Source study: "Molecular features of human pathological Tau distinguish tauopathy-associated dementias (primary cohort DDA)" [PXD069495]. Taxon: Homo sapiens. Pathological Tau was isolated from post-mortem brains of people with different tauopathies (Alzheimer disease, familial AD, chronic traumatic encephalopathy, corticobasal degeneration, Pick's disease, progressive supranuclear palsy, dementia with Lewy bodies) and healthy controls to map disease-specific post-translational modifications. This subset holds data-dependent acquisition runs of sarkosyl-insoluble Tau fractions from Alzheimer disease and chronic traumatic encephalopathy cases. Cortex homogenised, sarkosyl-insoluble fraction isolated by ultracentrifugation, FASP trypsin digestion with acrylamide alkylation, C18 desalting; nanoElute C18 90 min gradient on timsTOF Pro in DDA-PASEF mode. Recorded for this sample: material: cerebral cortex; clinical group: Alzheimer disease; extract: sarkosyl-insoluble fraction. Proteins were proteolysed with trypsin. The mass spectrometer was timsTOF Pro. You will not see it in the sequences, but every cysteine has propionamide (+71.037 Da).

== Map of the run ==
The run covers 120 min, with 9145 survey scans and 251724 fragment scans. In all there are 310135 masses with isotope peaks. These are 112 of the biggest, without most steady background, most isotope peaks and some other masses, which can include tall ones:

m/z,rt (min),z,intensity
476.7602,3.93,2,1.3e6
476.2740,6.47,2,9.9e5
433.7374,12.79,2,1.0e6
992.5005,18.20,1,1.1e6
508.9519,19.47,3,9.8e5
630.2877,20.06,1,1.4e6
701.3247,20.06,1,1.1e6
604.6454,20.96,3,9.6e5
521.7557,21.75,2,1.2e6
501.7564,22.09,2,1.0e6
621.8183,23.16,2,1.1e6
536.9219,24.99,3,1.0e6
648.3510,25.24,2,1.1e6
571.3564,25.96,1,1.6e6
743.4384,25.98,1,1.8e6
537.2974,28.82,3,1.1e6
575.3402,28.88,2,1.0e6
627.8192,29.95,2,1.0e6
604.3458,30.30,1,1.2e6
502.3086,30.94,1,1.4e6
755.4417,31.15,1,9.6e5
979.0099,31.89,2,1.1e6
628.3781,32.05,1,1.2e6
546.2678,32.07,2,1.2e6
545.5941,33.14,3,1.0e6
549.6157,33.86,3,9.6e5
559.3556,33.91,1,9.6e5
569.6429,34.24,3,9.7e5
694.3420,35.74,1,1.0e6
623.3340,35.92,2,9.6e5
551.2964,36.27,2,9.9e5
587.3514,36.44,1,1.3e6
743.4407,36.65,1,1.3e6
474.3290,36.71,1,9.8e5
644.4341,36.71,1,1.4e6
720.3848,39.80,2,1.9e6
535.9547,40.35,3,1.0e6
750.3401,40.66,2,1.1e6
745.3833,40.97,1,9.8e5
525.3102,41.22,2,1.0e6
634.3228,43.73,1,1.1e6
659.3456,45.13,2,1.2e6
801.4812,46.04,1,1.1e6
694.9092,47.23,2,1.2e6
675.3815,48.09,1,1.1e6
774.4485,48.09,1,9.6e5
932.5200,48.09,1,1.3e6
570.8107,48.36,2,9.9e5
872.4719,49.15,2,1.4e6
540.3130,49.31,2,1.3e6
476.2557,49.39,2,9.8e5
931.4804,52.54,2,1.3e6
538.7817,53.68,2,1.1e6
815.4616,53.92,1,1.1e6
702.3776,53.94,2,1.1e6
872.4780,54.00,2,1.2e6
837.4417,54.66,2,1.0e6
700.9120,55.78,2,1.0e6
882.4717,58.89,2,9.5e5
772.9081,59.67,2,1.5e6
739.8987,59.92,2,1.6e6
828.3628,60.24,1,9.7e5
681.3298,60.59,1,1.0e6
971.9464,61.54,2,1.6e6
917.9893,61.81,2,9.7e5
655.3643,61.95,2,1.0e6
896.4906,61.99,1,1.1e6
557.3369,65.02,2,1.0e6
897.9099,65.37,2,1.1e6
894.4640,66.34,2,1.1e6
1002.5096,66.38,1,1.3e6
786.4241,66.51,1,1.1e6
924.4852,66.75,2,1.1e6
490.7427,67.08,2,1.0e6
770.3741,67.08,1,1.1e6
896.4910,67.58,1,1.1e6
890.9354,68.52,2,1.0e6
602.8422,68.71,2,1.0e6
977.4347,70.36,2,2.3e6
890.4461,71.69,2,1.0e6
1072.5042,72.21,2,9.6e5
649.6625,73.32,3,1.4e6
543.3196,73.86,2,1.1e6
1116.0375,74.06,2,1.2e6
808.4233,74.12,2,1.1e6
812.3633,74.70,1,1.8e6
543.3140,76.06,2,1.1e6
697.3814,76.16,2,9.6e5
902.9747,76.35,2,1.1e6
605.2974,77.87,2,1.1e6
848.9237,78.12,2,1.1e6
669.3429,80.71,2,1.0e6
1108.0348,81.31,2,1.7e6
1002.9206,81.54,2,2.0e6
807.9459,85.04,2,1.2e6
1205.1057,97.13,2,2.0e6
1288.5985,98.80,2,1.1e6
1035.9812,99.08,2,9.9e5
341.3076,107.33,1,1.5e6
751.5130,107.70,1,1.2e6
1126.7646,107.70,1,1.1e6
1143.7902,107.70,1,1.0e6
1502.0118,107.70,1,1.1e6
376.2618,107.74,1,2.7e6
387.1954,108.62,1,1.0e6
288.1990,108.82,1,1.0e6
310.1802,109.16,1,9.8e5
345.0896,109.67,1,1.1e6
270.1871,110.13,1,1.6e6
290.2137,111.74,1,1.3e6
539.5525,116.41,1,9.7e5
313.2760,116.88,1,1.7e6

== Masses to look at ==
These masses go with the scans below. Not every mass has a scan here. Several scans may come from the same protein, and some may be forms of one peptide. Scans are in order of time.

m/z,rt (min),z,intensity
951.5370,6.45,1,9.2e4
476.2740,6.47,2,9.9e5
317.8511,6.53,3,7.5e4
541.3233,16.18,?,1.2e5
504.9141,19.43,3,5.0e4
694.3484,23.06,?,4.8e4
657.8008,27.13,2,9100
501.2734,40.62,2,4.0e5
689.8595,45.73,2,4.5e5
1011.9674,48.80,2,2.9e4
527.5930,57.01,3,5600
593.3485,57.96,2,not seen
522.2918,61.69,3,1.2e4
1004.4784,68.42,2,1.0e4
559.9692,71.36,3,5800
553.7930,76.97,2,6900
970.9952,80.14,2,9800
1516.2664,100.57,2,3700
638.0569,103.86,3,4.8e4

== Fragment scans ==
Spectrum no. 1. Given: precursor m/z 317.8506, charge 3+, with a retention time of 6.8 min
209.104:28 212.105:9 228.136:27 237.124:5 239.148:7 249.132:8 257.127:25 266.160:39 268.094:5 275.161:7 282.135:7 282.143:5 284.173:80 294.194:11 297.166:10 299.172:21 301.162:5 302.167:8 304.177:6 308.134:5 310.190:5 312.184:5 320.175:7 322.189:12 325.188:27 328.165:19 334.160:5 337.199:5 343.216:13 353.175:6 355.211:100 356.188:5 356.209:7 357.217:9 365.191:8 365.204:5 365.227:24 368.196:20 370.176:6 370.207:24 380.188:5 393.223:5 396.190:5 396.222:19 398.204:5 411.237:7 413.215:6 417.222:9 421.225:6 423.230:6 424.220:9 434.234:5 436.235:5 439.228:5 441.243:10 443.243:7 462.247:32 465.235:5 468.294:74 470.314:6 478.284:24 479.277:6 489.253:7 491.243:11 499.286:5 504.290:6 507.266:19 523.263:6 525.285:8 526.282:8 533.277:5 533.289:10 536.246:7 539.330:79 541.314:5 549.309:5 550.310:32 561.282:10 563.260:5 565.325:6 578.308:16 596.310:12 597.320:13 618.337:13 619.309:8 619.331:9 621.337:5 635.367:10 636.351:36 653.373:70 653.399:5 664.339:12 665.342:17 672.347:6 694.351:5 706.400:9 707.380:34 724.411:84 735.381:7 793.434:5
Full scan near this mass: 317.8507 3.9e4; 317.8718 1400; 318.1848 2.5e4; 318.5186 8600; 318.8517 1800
Peak identities:
y2 +HK 284.173
y3 +A 355.211
y4 +L 468.294
y5 +A 539.330
y6 +N 653.373
y7 +A 724.411
b3 +AGV 228.136
b4 +A 299.172
b5 +N 413.215
y2-H2O 266.160
y3-H2O 337.199
y6-NH3 636.351
y7-NH3 707.380
b5-NH3 396.190
internal AH 209.104
internal ANA 257.127
internal LAH 322.189
internal ANAL 370.207
internal ALAH 393.223
Proposed peptide: AGVANALAHK (confident)
From: Hemoglobin subunit beta (HBB, P68871) (or a close relative)

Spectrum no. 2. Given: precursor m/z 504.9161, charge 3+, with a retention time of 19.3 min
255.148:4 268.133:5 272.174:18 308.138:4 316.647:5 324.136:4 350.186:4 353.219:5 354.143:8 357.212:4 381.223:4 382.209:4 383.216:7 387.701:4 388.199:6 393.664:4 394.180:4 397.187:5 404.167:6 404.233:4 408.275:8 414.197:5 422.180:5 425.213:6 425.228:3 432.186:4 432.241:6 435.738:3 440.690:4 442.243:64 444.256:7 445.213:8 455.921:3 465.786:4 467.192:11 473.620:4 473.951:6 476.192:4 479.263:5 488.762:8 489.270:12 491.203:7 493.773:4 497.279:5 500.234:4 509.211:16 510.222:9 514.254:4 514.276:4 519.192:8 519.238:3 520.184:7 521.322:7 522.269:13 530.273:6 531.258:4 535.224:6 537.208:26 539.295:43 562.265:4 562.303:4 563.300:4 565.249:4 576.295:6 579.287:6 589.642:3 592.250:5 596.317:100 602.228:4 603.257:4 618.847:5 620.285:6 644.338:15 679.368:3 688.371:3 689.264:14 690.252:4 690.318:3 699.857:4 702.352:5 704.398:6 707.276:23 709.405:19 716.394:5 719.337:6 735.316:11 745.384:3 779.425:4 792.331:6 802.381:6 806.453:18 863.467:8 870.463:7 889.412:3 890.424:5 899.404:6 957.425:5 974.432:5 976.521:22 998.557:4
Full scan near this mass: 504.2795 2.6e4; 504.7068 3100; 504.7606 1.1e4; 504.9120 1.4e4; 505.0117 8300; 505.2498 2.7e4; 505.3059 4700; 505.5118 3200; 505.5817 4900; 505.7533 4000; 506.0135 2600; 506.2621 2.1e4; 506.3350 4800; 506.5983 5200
Peak identities: -
Proposed peptide: no reliable match

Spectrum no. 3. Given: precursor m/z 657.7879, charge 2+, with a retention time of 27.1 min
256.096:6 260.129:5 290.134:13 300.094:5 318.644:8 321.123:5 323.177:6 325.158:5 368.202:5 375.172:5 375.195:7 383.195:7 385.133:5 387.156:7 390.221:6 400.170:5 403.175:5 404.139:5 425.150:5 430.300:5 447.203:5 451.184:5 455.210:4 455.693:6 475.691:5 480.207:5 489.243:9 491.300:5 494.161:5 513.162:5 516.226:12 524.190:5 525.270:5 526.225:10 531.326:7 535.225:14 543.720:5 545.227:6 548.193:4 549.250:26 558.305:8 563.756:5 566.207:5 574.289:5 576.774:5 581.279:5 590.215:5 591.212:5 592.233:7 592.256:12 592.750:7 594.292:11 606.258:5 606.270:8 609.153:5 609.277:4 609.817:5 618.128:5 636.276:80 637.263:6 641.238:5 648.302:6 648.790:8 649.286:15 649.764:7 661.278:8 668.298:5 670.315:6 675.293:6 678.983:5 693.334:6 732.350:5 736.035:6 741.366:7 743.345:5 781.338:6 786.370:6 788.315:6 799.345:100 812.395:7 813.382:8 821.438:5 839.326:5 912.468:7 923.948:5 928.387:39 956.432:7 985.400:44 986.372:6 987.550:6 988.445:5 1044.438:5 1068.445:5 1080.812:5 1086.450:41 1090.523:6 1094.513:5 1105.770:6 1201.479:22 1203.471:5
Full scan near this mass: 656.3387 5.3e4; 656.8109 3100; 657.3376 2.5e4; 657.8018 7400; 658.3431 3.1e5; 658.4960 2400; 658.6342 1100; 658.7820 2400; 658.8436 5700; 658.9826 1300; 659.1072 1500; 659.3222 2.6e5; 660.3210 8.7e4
Peak identities:
y3 +EAR 375.195
y4 +C 549.250
y5 +S 636.276
y5++ 318.644
y6 +Y 799.345
y6++ 400.170
y7 +E 928.387
y8 +G 985.400
y9 +T 1086.450
y9++ 543.720
y10 +D 1201.479
b5 516.226
y6-H2O 781.338
y7-H2O++ 455.693
y9-H2O 1068.445
y9-NH3++ 535.225
y10-H2O++ 592.233
b6-H2O 661.278
precursor-H2O++ 648.790
internal YSC 425.150
internal TGEY 451.184
Proposed peptide: LDTGEYSCEAR (confident)
From: Junctional adhesion molecule B (JAM2, P57087)

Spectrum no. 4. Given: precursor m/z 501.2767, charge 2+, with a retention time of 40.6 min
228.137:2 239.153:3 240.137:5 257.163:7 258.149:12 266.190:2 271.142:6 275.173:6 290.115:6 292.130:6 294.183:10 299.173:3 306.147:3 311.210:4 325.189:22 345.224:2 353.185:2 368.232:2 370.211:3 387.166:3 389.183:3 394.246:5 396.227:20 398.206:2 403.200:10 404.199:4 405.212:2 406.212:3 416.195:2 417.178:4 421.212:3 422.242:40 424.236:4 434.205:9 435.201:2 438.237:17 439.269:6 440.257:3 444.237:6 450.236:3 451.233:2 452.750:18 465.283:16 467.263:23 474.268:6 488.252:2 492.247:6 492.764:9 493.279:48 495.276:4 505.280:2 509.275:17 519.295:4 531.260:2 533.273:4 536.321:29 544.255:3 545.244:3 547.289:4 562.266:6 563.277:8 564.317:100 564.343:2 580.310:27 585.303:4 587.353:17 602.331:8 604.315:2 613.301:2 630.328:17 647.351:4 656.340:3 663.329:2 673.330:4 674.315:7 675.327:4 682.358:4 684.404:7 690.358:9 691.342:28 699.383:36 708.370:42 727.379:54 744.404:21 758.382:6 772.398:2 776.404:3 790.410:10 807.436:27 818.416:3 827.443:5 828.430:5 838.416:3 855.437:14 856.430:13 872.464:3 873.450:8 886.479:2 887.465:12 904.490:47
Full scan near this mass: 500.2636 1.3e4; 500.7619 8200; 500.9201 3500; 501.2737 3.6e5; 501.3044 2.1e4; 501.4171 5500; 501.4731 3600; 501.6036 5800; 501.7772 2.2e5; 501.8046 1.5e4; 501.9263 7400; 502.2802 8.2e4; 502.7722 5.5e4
Peak identities:
y2 +QK 275.173
y3 +Y 438.237
y4 +A 509.275
y5 +A 580.310
y6 +Q 708.370
y7 +V 807.436
y8 +P 904.490
y8++ 452.750
b3 +PPV 294.183
b4 +Q 422.242
b5 +A 493.279
b6 +A 564.317
b7 +Y 727.379
b8 +Q 855.437
y2-H2O 257.163
y2-NH3 258.149
y3-NH3 421.212
y4-NH3 492.247
y6-NH3 691.342
y7-NH3 790.410
y8-NH3 887.465
y8-NH3++ 444.237
b4-NH3 405.212
b6-NH3 547.289
b8-NH3 838.416
a3 266.190
a4 394.246
a5 465.283
a6 536.321
a7 699.383
a8 827.443
precursor-NH3++ 492.764
internal VQ 228.137
internal QAA 271.142
internal YQ 292.130
internal VQA 299.173
internal AAY 306.147
internal PVQ 325.189
internal VQAA 370.211
internal PVQA 396.227
internal QAAY 434.205
internal PVQAA 467.263
internal PVQAAY 630.328
Proposed peptide: PPVQAAYQK (confident)
From: Hemoglobin subunit beta (HBB, P68871) (or a close relative)

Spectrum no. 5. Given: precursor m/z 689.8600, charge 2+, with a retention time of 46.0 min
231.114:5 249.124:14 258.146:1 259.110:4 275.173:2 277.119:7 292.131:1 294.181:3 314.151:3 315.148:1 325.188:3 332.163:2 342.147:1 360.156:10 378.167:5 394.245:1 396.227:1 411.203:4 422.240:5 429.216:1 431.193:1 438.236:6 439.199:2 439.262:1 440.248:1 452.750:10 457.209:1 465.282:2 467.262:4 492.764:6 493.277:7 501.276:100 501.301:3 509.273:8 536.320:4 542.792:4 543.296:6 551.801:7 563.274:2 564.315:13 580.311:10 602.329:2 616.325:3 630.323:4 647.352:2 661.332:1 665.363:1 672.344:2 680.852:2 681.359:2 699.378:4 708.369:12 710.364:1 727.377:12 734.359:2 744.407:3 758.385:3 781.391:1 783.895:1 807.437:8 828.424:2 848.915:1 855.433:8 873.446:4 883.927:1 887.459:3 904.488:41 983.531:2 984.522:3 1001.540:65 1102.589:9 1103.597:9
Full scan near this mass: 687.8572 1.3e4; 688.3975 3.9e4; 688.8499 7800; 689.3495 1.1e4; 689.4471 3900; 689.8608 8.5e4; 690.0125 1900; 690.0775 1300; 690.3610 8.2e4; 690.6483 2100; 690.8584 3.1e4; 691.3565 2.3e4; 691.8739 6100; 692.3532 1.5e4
Against scan 4, the neutral mass is about 377.17 Da heavier. The peaks in common include that scan's y2, y3, y4, y5, y6, y7, y8 and y8++.
Peak identities:
y2 +QK 275.173
y3 +Y 438.236
y4 +A 509.273
y5 +A 580.311
y6 +Q 708.369
y7 +V 807.437
y8 +P 904.488
y8++ 452.750
y9 +P 1001.540
y9++ 501.276
y10 +T 1102.589
y10++ 551.801
b2 +EF 277.119
b3 +T 378.167
y2-NH3 258.146
y8-NH3 887.459
y9-NH3 984.522
y9-NH3++ 492.764
y10-H2O++ 542.792
y11-H2O++ 616.325
b2-H2O 259.110
b3-H2O 360.156
b4-H2O 457.209
b7-H2O 781.391
a2 249.124
precursor-H2O++ 680.852
internal YQ 292.131
internal PPV 294.181
internal PVQ 325.188
internal PVQA 396.227
internal PPVQ 422.240
internal PVQAA 467.262
internal PPVQA 493.277
internal PPVQAA 564.315
internal PVQAAY 630.323
precursor-H2O++ isotope 681.359
y10 isotope 1103.597
Proposed peptide: EFTPPVQAAYQK (confident)
From: Hemoglobin subunit beta (HBB, P68871) (or a close relative)

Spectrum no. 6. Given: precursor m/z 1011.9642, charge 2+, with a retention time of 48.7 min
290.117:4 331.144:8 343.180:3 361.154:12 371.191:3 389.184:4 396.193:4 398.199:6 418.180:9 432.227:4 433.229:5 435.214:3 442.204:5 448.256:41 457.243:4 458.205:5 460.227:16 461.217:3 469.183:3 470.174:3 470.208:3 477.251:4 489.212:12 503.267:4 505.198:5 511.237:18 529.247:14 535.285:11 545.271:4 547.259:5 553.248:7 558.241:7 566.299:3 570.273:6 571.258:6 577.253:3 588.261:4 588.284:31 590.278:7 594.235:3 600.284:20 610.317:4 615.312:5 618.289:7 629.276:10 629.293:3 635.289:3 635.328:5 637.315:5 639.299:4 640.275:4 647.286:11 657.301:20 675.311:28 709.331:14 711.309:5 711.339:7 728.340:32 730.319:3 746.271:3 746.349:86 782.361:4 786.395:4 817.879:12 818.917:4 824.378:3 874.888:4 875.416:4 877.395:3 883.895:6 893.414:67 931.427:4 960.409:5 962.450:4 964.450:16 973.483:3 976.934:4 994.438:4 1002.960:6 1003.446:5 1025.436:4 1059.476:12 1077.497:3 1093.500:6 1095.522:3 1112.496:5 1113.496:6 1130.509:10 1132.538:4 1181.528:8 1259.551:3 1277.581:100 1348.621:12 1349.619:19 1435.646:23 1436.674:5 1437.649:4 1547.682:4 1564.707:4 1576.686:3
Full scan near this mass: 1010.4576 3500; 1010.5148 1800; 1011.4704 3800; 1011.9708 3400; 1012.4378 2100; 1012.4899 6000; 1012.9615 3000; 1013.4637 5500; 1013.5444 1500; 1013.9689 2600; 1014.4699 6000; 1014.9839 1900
Peak identities:
y4 448.256
y5 +S 535.285
y6 +C 709.331
y8 +PS 893.414
y9 +A 964.450
y10 +E 1093.500
y10++ 547.259
y12 +PS 1277.581
y12++ 639.299
y13 +A 1348.621
y14 +S 1435.646
y15++ +Q 782.361
y16++ +A 817.879
y19++ +ASM 962.450
b4 389.184
b5 +A 460.227
b6 +Q 588.284
b7 +S 675.311
b8 +A 746.349
b11 +PSE 1059.476
b12 +A 1130.509
y8-H2O 875.416
y12-H2O 1259.551
y17-NH3++ 874.888
b5-H2O 442.204
b6-H2O 570.273
b6-NH3 571.258
b7-H2O 657.301
b8-H2O 728.340
b12-H2O 1112.496
b12-NH3 1113.496
a5 432.227
precursor-H2O++ 1002.960
precursor-NH3++ 1003.446
internal ASM 290.117
internal MAQ 331.144
internal ASMA 361.154
y13 isotope 1349.619
Proposed peptide: VASMAQSAPSEAPSCSPFGK (confident)
From: 55 kDa erythrocyte membrane protein (MPP1, Q00013)

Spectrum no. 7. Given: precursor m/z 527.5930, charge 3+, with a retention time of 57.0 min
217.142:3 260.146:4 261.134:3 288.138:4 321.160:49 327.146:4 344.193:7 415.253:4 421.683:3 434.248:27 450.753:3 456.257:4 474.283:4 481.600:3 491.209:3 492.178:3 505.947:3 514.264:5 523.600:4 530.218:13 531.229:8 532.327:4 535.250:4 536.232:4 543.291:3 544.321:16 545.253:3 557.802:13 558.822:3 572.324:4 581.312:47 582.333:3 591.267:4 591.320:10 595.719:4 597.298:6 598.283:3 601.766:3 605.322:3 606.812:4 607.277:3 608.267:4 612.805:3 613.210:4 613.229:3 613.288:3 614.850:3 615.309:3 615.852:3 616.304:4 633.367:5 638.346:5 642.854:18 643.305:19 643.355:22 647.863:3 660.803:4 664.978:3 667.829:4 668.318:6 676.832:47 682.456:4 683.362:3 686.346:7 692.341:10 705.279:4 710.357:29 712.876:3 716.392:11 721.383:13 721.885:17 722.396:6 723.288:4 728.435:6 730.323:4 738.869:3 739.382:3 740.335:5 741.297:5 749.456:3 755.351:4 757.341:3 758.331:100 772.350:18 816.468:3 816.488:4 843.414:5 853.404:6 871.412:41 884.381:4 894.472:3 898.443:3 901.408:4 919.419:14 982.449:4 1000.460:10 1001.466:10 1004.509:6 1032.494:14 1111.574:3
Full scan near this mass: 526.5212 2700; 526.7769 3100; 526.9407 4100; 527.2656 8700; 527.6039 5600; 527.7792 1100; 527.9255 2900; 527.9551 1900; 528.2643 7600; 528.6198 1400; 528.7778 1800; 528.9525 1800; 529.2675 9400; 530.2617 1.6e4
Peak identities:
y2 +CK 321.160
y3 +I 434.248
y4 +F 581.312
y5 +E 710.357
y10++ 676.832
b4 514.264
b5 +E 643.305
b6 +D 758.331
b7 +I 871.412
b8 +E 1000.460
y5-H2O 692.341
y10-H2O++ 667.829
y10-NH3++ 668.318
b7-H2O 853.404
b8-H2O 982.449
a5 615.309
internal IC 288.138
internal ERED 530.218
b8 isotope 1001.466
Proposed peptide: DIEREDIEFICK (confident)
From: T-complex protein 1 subunit delta (CCT4, P50991)

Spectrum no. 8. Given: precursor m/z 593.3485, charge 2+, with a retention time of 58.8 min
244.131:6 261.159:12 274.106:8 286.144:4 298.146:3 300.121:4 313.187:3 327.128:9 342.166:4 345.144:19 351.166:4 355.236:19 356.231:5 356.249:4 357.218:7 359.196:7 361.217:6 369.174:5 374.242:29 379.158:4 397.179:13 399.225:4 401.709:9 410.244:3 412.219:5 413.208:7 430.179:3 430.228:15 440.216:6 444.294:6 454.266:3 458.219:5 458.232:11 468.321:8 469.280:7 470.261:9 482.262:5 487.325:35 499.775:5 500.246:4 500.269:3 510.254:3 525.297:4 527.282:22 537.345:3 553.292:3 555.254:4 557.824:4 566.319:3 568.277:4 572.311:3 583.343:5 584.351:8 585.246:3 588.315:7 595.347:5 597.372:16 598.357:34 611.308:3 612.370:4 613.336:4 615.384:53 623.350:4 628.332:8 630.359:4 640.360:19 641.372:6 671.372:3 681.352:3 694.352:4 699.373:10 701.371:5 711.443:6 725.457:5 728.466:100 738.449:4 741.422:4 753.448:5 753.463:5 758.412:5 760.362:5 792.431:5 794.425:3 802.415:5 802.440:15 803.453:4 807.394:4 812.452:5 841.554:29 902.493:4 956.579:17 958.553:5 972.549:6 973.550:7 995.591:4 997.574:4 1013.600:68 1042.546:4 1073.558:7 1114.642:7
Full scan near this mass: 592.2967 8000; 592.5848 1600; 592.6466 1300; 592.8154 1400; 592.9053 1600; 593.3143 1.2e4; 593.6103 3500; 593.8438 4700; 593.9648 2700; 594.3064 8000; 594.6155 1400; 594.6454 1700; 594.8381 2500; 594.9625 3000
Peak identities:
y2 +NK 261.159
y3 +I 374.242
y4 +I 487.325
y5 +Q 615.384
y6 +I 728.466
y7 +I 841.554
y8 +D 956.579
y9 +G 1013.600
y10 +T 1114.642
y10++ 557.824
b4 345.144
b5 +I 458.219
b7 +IQ 699.373
b8 +I 812.452
y2-NH3 244.131
y3-H2O 356.231
y3-NH3 357.218
y5-NH3 598.357
y6-NH3 711.443
y9-H2O 995.591
b4-H2O 327.128
b5-H2O 440.216
b6-H2O 553.292
b7-H2O 681.352
b8-H2O 794.425
a5 430.228
a7 671.372
precursor-H2O++ 584.351
internal TGD 274.106
internal IIQ 355.236
internal GDII 399.225
internal IIQI 468.321
internal QIIN 469.280
internal DIIQ 470.261
Proposed peptide: ATGDIIQIINK (confident)
From: 55 kDa erythrocyte membrane protein (MPP1, Q00013)

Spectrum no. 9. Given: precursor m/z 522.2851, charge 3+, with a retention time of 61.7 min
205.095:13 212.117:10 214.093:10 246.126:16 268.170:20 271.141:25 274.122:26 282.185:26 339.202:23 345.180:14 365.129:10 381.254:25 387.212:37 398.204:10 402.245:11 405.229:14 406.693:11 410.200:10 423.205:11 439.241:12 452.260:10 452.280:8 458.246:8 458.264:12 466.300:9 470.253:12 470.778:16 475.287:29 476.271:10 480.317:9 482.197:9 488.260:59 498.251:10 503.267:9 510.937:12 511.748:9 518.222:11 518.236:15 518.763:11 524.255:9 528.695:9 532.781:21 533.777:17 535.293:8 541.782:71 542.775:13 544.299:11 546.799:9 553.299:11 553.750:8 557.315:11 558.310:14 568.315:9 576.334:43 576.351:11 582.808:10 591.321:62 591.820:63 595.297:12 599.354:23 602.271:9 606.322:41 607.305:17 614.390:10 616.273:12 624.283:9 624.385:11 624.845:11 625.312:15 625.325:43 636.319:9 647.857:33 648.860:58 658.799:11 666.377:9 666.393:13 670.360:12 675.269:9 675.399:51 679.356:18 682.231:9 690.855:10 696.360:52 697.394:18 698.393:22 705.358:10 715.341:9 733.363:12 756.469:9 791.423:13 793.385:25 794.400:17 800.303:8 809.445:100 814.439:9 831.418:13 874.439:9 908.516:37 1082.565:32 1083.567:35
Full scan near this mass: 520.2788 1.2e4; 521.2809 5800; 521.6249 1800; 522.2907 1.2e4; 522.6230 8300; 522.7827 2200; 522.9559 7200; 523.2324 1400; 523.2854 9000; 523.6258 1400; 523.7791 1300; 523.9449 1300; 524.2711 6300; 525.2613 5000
Peak identities:
y4 488.260
y5 +H 625.325
y6 +A 696.360
y7 +L 809.445
y7++ 405.229
y8 +V 908.516
y9 +C 1082.565
y9++ 541.782
y10++ +V 591.321
y11++ +L 647.857
y12++ +V 697.394
b3 +GNV 271.141
y4-H2O 470.253
y10-NH3++ 582.808
internal CVLA 458.246
y10++ isotope 591.820
y9 isotope 1083.567
Proposed peptide: GNVLVCVLAHHFGK (confident)
From: Hemoglobin subunit beta (HBB, P68871) (or a close relative)

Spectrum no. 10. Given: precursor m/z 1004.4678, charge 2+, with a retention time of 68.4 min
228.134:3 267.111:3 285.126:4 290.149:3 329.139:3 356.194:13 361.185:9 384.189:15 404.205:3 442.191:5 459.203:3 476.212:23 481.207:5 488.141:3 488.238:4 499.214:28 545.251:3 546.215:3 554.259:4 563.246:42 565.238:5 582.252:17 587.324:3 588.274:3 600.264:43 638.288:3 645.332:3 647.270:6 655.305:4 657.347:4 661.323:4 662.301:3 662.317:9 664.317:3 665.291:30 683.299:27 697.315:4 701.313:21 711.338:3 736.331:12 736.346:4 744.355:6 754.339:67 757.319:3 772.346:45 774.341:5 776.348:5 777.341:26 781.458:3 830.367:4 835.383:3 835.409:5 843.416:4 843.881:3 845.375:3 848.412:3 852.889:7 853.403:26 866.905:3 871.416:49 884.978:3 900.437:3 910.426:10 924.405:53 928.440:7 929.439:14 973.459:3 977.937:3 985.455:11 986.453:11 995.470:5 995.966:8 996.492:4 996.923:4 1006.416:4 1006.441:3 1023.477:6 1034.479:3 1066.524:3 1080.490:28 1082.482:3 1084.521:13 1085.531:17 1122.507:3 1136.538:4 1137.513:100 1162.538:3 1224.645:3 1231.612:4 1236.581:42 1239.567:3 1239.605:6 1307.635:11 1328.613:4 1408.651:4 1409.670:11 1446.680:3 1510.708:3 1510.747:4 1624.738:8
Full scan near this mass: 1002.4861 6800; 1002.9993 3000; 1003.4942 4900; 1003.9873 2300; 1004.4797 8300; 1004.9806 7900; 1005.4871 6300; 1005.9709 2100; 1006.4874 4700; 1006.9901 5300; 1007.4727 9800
Peak identities:
y6 777.341
y8 +M[+15.9949]R 1080.490
y9 +R 1236.581
y10 +A 1307.635
b6 701.313
b7 +A 772.346
b8 +R 928.440
y12-H2O++ 774.341
b5-H2O 554.259
b6-H2O 683.299
b7-H2O 754.339
b8-H2O 910.426
b12-H2O++ 736.331
precursor-H2O++ 995.470
precursor-NH3++ 995.966
Proposed peptide: AIEEEEARM[+15.9949]REEESQR (probable)
From: Centrosomal protein of 164 kDa (CEP164, Q9UPV0)

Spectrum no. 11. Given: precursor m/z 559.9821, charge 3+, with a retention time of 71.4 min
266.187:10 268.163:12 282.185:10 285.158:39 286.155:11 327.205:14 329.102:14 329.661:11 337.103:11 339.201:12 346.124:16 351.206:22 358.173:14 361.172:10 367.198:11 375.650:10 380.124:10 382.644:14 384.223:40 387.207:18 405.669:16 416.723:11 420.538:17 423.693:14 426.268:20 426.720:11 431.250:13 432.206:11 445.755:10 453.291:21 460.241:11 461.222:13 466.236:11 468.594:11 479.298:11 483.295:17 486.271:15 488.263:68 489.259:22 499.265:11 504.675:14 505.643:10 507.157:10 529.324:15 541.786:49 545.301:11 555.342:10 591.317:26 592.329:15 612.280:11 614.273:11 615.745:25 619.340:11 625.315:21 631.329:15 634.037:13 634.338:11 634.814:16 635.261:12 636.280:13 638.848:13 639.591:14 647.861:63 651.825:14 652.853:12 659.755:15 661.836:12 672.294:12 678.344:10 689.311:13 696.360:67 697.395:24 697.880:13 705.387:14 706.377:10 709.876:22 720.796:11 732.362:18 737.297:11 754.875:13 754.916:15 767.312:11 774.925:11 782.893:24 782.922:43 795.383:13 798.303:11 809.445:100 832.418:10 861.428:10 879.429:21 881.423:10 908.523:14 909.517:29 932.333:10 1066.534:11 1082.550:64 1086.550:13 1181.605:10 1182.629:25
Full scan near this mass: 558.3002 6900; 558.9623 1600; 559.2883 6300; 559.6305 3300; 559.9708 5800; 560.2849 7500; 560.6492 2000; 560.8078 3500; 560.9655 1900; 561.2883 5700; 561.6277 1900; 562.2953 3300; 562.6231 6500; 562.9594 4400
Relative to scan 9, this peptide measures about 113.09 Da heavier. Recurring here: that scan's y6, y7, y8, y9, y9++, y10++, y11++ and y12++. Moved by the same mass: that scan's b3 to 384.223 (b4 here).
Peak identities:
y3 +FGK 351.206
y4 +H 488.263
y5 +H 625.315
y6 +A 696.360
y7 +L 809.445
y8 +V 908.523
y9 +C 1082.550
y9++ 541.786
y10 +V 1181.605
y10++ 591.317
y11++ +L 647.861
y12++ +V 697.395
y14++ +GN 782.922
b3 +LGN 285.158
b4 +V 384.223
b4-NH3 367.198
b5-H2O 479.298
internal NVL 327.205
internal LVC 387.207
Proposed peptide: LGNVLVCVLAHHFGK (confident)
From: Hemoglobin subunit beta (HBB, P68871) (or a close relative)

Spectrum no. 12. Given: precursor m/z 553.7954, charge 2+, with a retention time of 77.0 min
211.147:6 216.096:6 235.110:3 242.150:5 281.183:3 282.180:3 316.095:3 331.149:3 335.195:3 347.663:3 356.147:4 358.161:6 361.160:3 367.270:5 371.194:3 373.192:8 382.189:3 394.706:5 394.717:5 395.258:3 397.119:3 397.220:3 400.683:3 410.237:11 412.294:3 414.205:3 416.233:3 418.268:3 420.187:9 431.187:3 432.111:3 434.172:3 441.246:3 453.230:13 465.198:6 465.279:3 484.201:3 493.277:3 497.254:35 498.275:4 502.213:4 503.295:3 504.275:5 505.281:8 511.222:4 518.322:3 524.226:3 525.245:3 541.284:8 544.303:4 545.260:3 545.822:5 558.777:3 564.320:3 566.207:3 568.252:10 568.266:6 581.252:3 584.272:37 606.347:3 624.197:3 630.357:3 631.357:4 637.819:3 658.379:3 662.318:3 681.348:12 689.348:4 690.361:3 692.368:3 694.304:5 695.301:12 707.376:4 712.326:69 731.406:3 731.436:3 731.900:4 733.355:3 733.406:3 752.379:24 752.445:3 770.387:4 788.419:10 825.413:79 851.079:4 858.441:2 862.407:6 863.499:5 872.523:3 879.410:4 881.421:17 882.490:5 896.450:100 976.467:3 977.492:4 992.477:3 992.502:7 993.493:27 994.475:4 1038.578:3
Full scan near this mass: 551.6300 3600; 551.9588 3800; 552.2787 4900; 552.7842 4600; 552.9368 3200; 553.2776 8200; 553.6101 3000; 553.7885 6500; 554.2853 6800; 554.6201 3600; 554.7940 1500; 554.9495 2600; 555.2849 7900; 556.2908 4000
Peak identities:
y3 +FMR 453.230
y4 +M 584.272
y5 +Q 712.326
y6 +L 825.413
y7 +A 896.450
y8 +P 993.493
y8++ 497.254
b2 +LP 211.147
b3 +A 282.180
b4 +L 395.258
y5-NH3 695.301
y7-NH3 879.410
y8-NH3 976.467
a4 367.270
internal LQ 242.150
internal LQM 373.192
internal PALQM 541.284
Proposed peptide: LPALQMFMR (confident)
From: 55 kDa erythrocyte membrane protein (MPP1, Q00013)

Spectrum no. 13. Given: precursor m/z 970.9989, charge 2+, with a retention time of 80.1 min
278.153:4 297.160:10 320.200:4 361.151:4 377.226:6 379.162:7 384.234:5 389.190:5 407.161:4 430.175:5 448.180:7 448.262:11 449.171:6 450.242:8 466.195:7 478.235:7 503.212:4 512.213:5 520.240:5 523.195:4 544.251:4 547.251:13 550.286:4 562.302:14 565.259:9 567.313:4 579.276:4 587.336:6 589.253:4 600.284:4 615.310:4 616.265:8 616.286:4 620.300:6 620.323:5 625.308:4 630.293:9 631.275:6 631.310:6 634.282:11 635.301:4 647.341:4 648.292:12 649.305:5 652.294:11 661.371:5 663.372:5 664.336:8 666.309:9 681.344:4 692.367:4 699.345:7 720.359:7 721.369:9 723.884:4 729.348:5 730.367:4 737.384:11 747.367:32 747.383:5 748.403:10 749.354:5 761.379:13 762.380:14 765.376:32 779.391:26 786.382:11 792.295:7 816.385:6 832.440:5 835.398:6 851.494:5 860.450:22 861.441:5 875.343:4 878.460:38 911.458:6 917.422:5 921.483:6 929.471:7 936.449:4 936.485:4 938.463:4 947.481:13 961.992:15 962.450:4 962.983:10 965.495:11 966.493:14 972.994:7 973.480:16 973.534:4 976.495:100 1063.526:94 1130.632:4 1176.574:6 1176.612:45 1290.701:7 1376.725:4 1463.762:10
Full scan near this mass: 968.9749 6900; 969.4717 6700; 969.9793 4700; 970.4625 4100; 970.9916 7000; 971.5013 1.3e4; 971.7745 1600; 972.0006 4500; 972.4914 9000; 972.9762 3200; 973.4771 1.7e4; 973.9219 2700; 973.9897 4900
Peak identities:
y2 +MK 278.153
y3 +V 377.226
y4 +A 448.262
y5 +N 562.302
y6 +V 661.371
y7 +S 748.403
y9 +PM 976.495
y10 +S 1063.526
y11 +L 1176.612
y13 +SL 1376.725
y14 +S 1463.762
b4 478.235
b5 +S 565.259
b6 +S 652.294
b7 +L 765.376
b8 +L 878.460
b9 +S 965.495
b3-H2O 297.160
b5-H2O 547.251
b6-H2O 634.282
b7-H2O 747.367
b8-H2O 860.450
b8-NH3 861.441
b9-H2O 947.481
b11-NH3 1176.574
a7 737.384
precursor-H2O++ 961.992
internal SQY-H2O 361.151
internal SQY 379.162
internal SQYS 466.195
internal PMSVNA 600.284
b9 isotope 966.493
Proposed peptide: VSQYSSLLSPMSVNAVMK (confident)
From: T-complex protein 1 subunit delta (CCT4, P50991)

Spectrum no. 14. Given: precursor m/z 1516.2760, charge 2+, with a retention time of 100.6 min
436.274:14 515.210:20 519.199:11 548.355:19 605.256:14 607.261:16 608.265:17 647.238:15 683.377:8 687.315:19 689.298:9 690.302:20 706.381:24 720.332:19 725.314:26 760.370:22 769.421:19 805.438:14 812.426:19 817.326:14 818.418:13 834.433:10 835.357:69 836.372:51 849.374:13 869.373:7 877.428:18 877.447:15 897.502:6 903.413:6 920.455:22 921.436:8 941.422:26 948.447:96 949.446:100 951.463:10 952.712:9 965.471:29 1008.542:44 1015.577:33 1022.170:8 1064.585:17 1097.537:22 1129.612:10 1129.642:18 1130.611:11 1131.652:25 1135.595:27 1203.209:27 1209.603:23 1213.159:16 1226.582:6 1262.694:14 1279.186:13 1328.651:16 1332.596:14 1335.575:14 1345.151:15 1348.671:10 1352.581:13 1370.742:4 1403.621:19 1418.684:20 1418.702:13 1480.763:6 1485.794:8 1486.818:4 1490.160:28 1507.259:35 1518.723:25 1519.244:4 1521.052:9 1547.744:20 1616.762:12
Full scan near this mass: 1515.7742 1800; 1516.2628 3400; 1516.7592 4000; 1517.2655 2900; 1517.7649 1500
Peak identities:
y7 805.438
y9 +PI 1015.577
y10 +N[+0.9840] 1130.611
y14 1485.794
y23++ 1213.159
y28++ 1480.763
b6 607.261
b8 +EV 835.357
b9 +I 948.447
y16-H2O++ 834.433
b13-H2O 1328.651
a9 920.455
precursor-H2O++ 1507.259
b9 isotope 949.446
Proposed peptide: AFADAMEVIPSTLAENAGLN[+0.9840]PISTVTELR (possible) / AFADAMEVIPSTLAEN[+0.9840]AGLNPISTVTELR (unlikely)
Localization is not certain.
From: T-complex protein 1 subunit delta (CCT4, P50991), if the peptide is right

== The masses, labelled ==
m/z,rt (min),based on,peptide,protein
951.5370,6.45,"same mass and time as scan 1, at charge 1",AGVANALAHK,HBB (or a close relative)
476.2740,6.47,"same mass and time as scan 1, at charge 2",AGVANALAHK,HBB (or a close relative)
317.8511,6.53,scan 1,AGVANALAHK,HBB (or a close relative)
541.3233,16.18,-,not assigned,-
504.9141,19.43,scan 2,not assigned,-
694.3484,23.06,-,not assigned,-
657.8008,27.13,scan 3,LDTGEYSCEAR,JAM2
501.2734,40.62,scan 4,PPVQAAYQK,HBB (or a close relative)
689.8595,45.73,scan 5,EFTPPVQAAYQK,HBB (or a close relative)
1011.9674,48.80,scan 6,VASMAQSAPSEAPSCSPFGK,MPP1
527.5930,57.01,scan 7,DIEREDIEFICK,CCT4
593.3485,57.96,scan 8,ATGDIIQIINK,MPP1
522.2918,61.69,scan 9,GNVLVCVLAHHFGK,HBB (or a close relative)
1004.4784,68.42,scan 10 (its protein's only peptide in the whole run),AIEEEEARM[+15.9949]REEESQR,CEP164 (rests on one peptide)
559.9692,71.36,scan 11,LGNVLVCVLAHHFGK,HBB (or a close relative)
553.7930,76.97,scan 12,LPALQMFMR,MPP1
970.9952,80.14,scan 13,VSQYSSLLSPMSVNAVMK,CCT4
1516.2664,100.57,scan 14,AFADAMEVIPSTLAENAGLN[+0.9840]PISTVTELR (only a guess),"CCT4, if the peptide is right"
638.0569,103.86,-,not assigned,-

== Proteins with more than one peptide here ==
- Scans 1, 4, 5, 9 and 11: 5 peptides of Hemoglobin subunit beta (HBB, P68871). These scans cover residues 107-133 and 136-145 of its 147 residues. 1 of the peptides could also come from a close relative.
- Scans 6, 8 and 12: 3 peptides of 55 kDa erythrocyte membrane protein (MPP1, Q00013). These scans cover residues 156-164, 187-197 and 228-247 of its 466 residues.
- Scans 7 and 13: 2 peptides of T-complex protein 1 subunit delta (CCT4, P50991). These scans cover residues 176-193 and 327-338 of its 539 residues. Scan 14 may belong here too.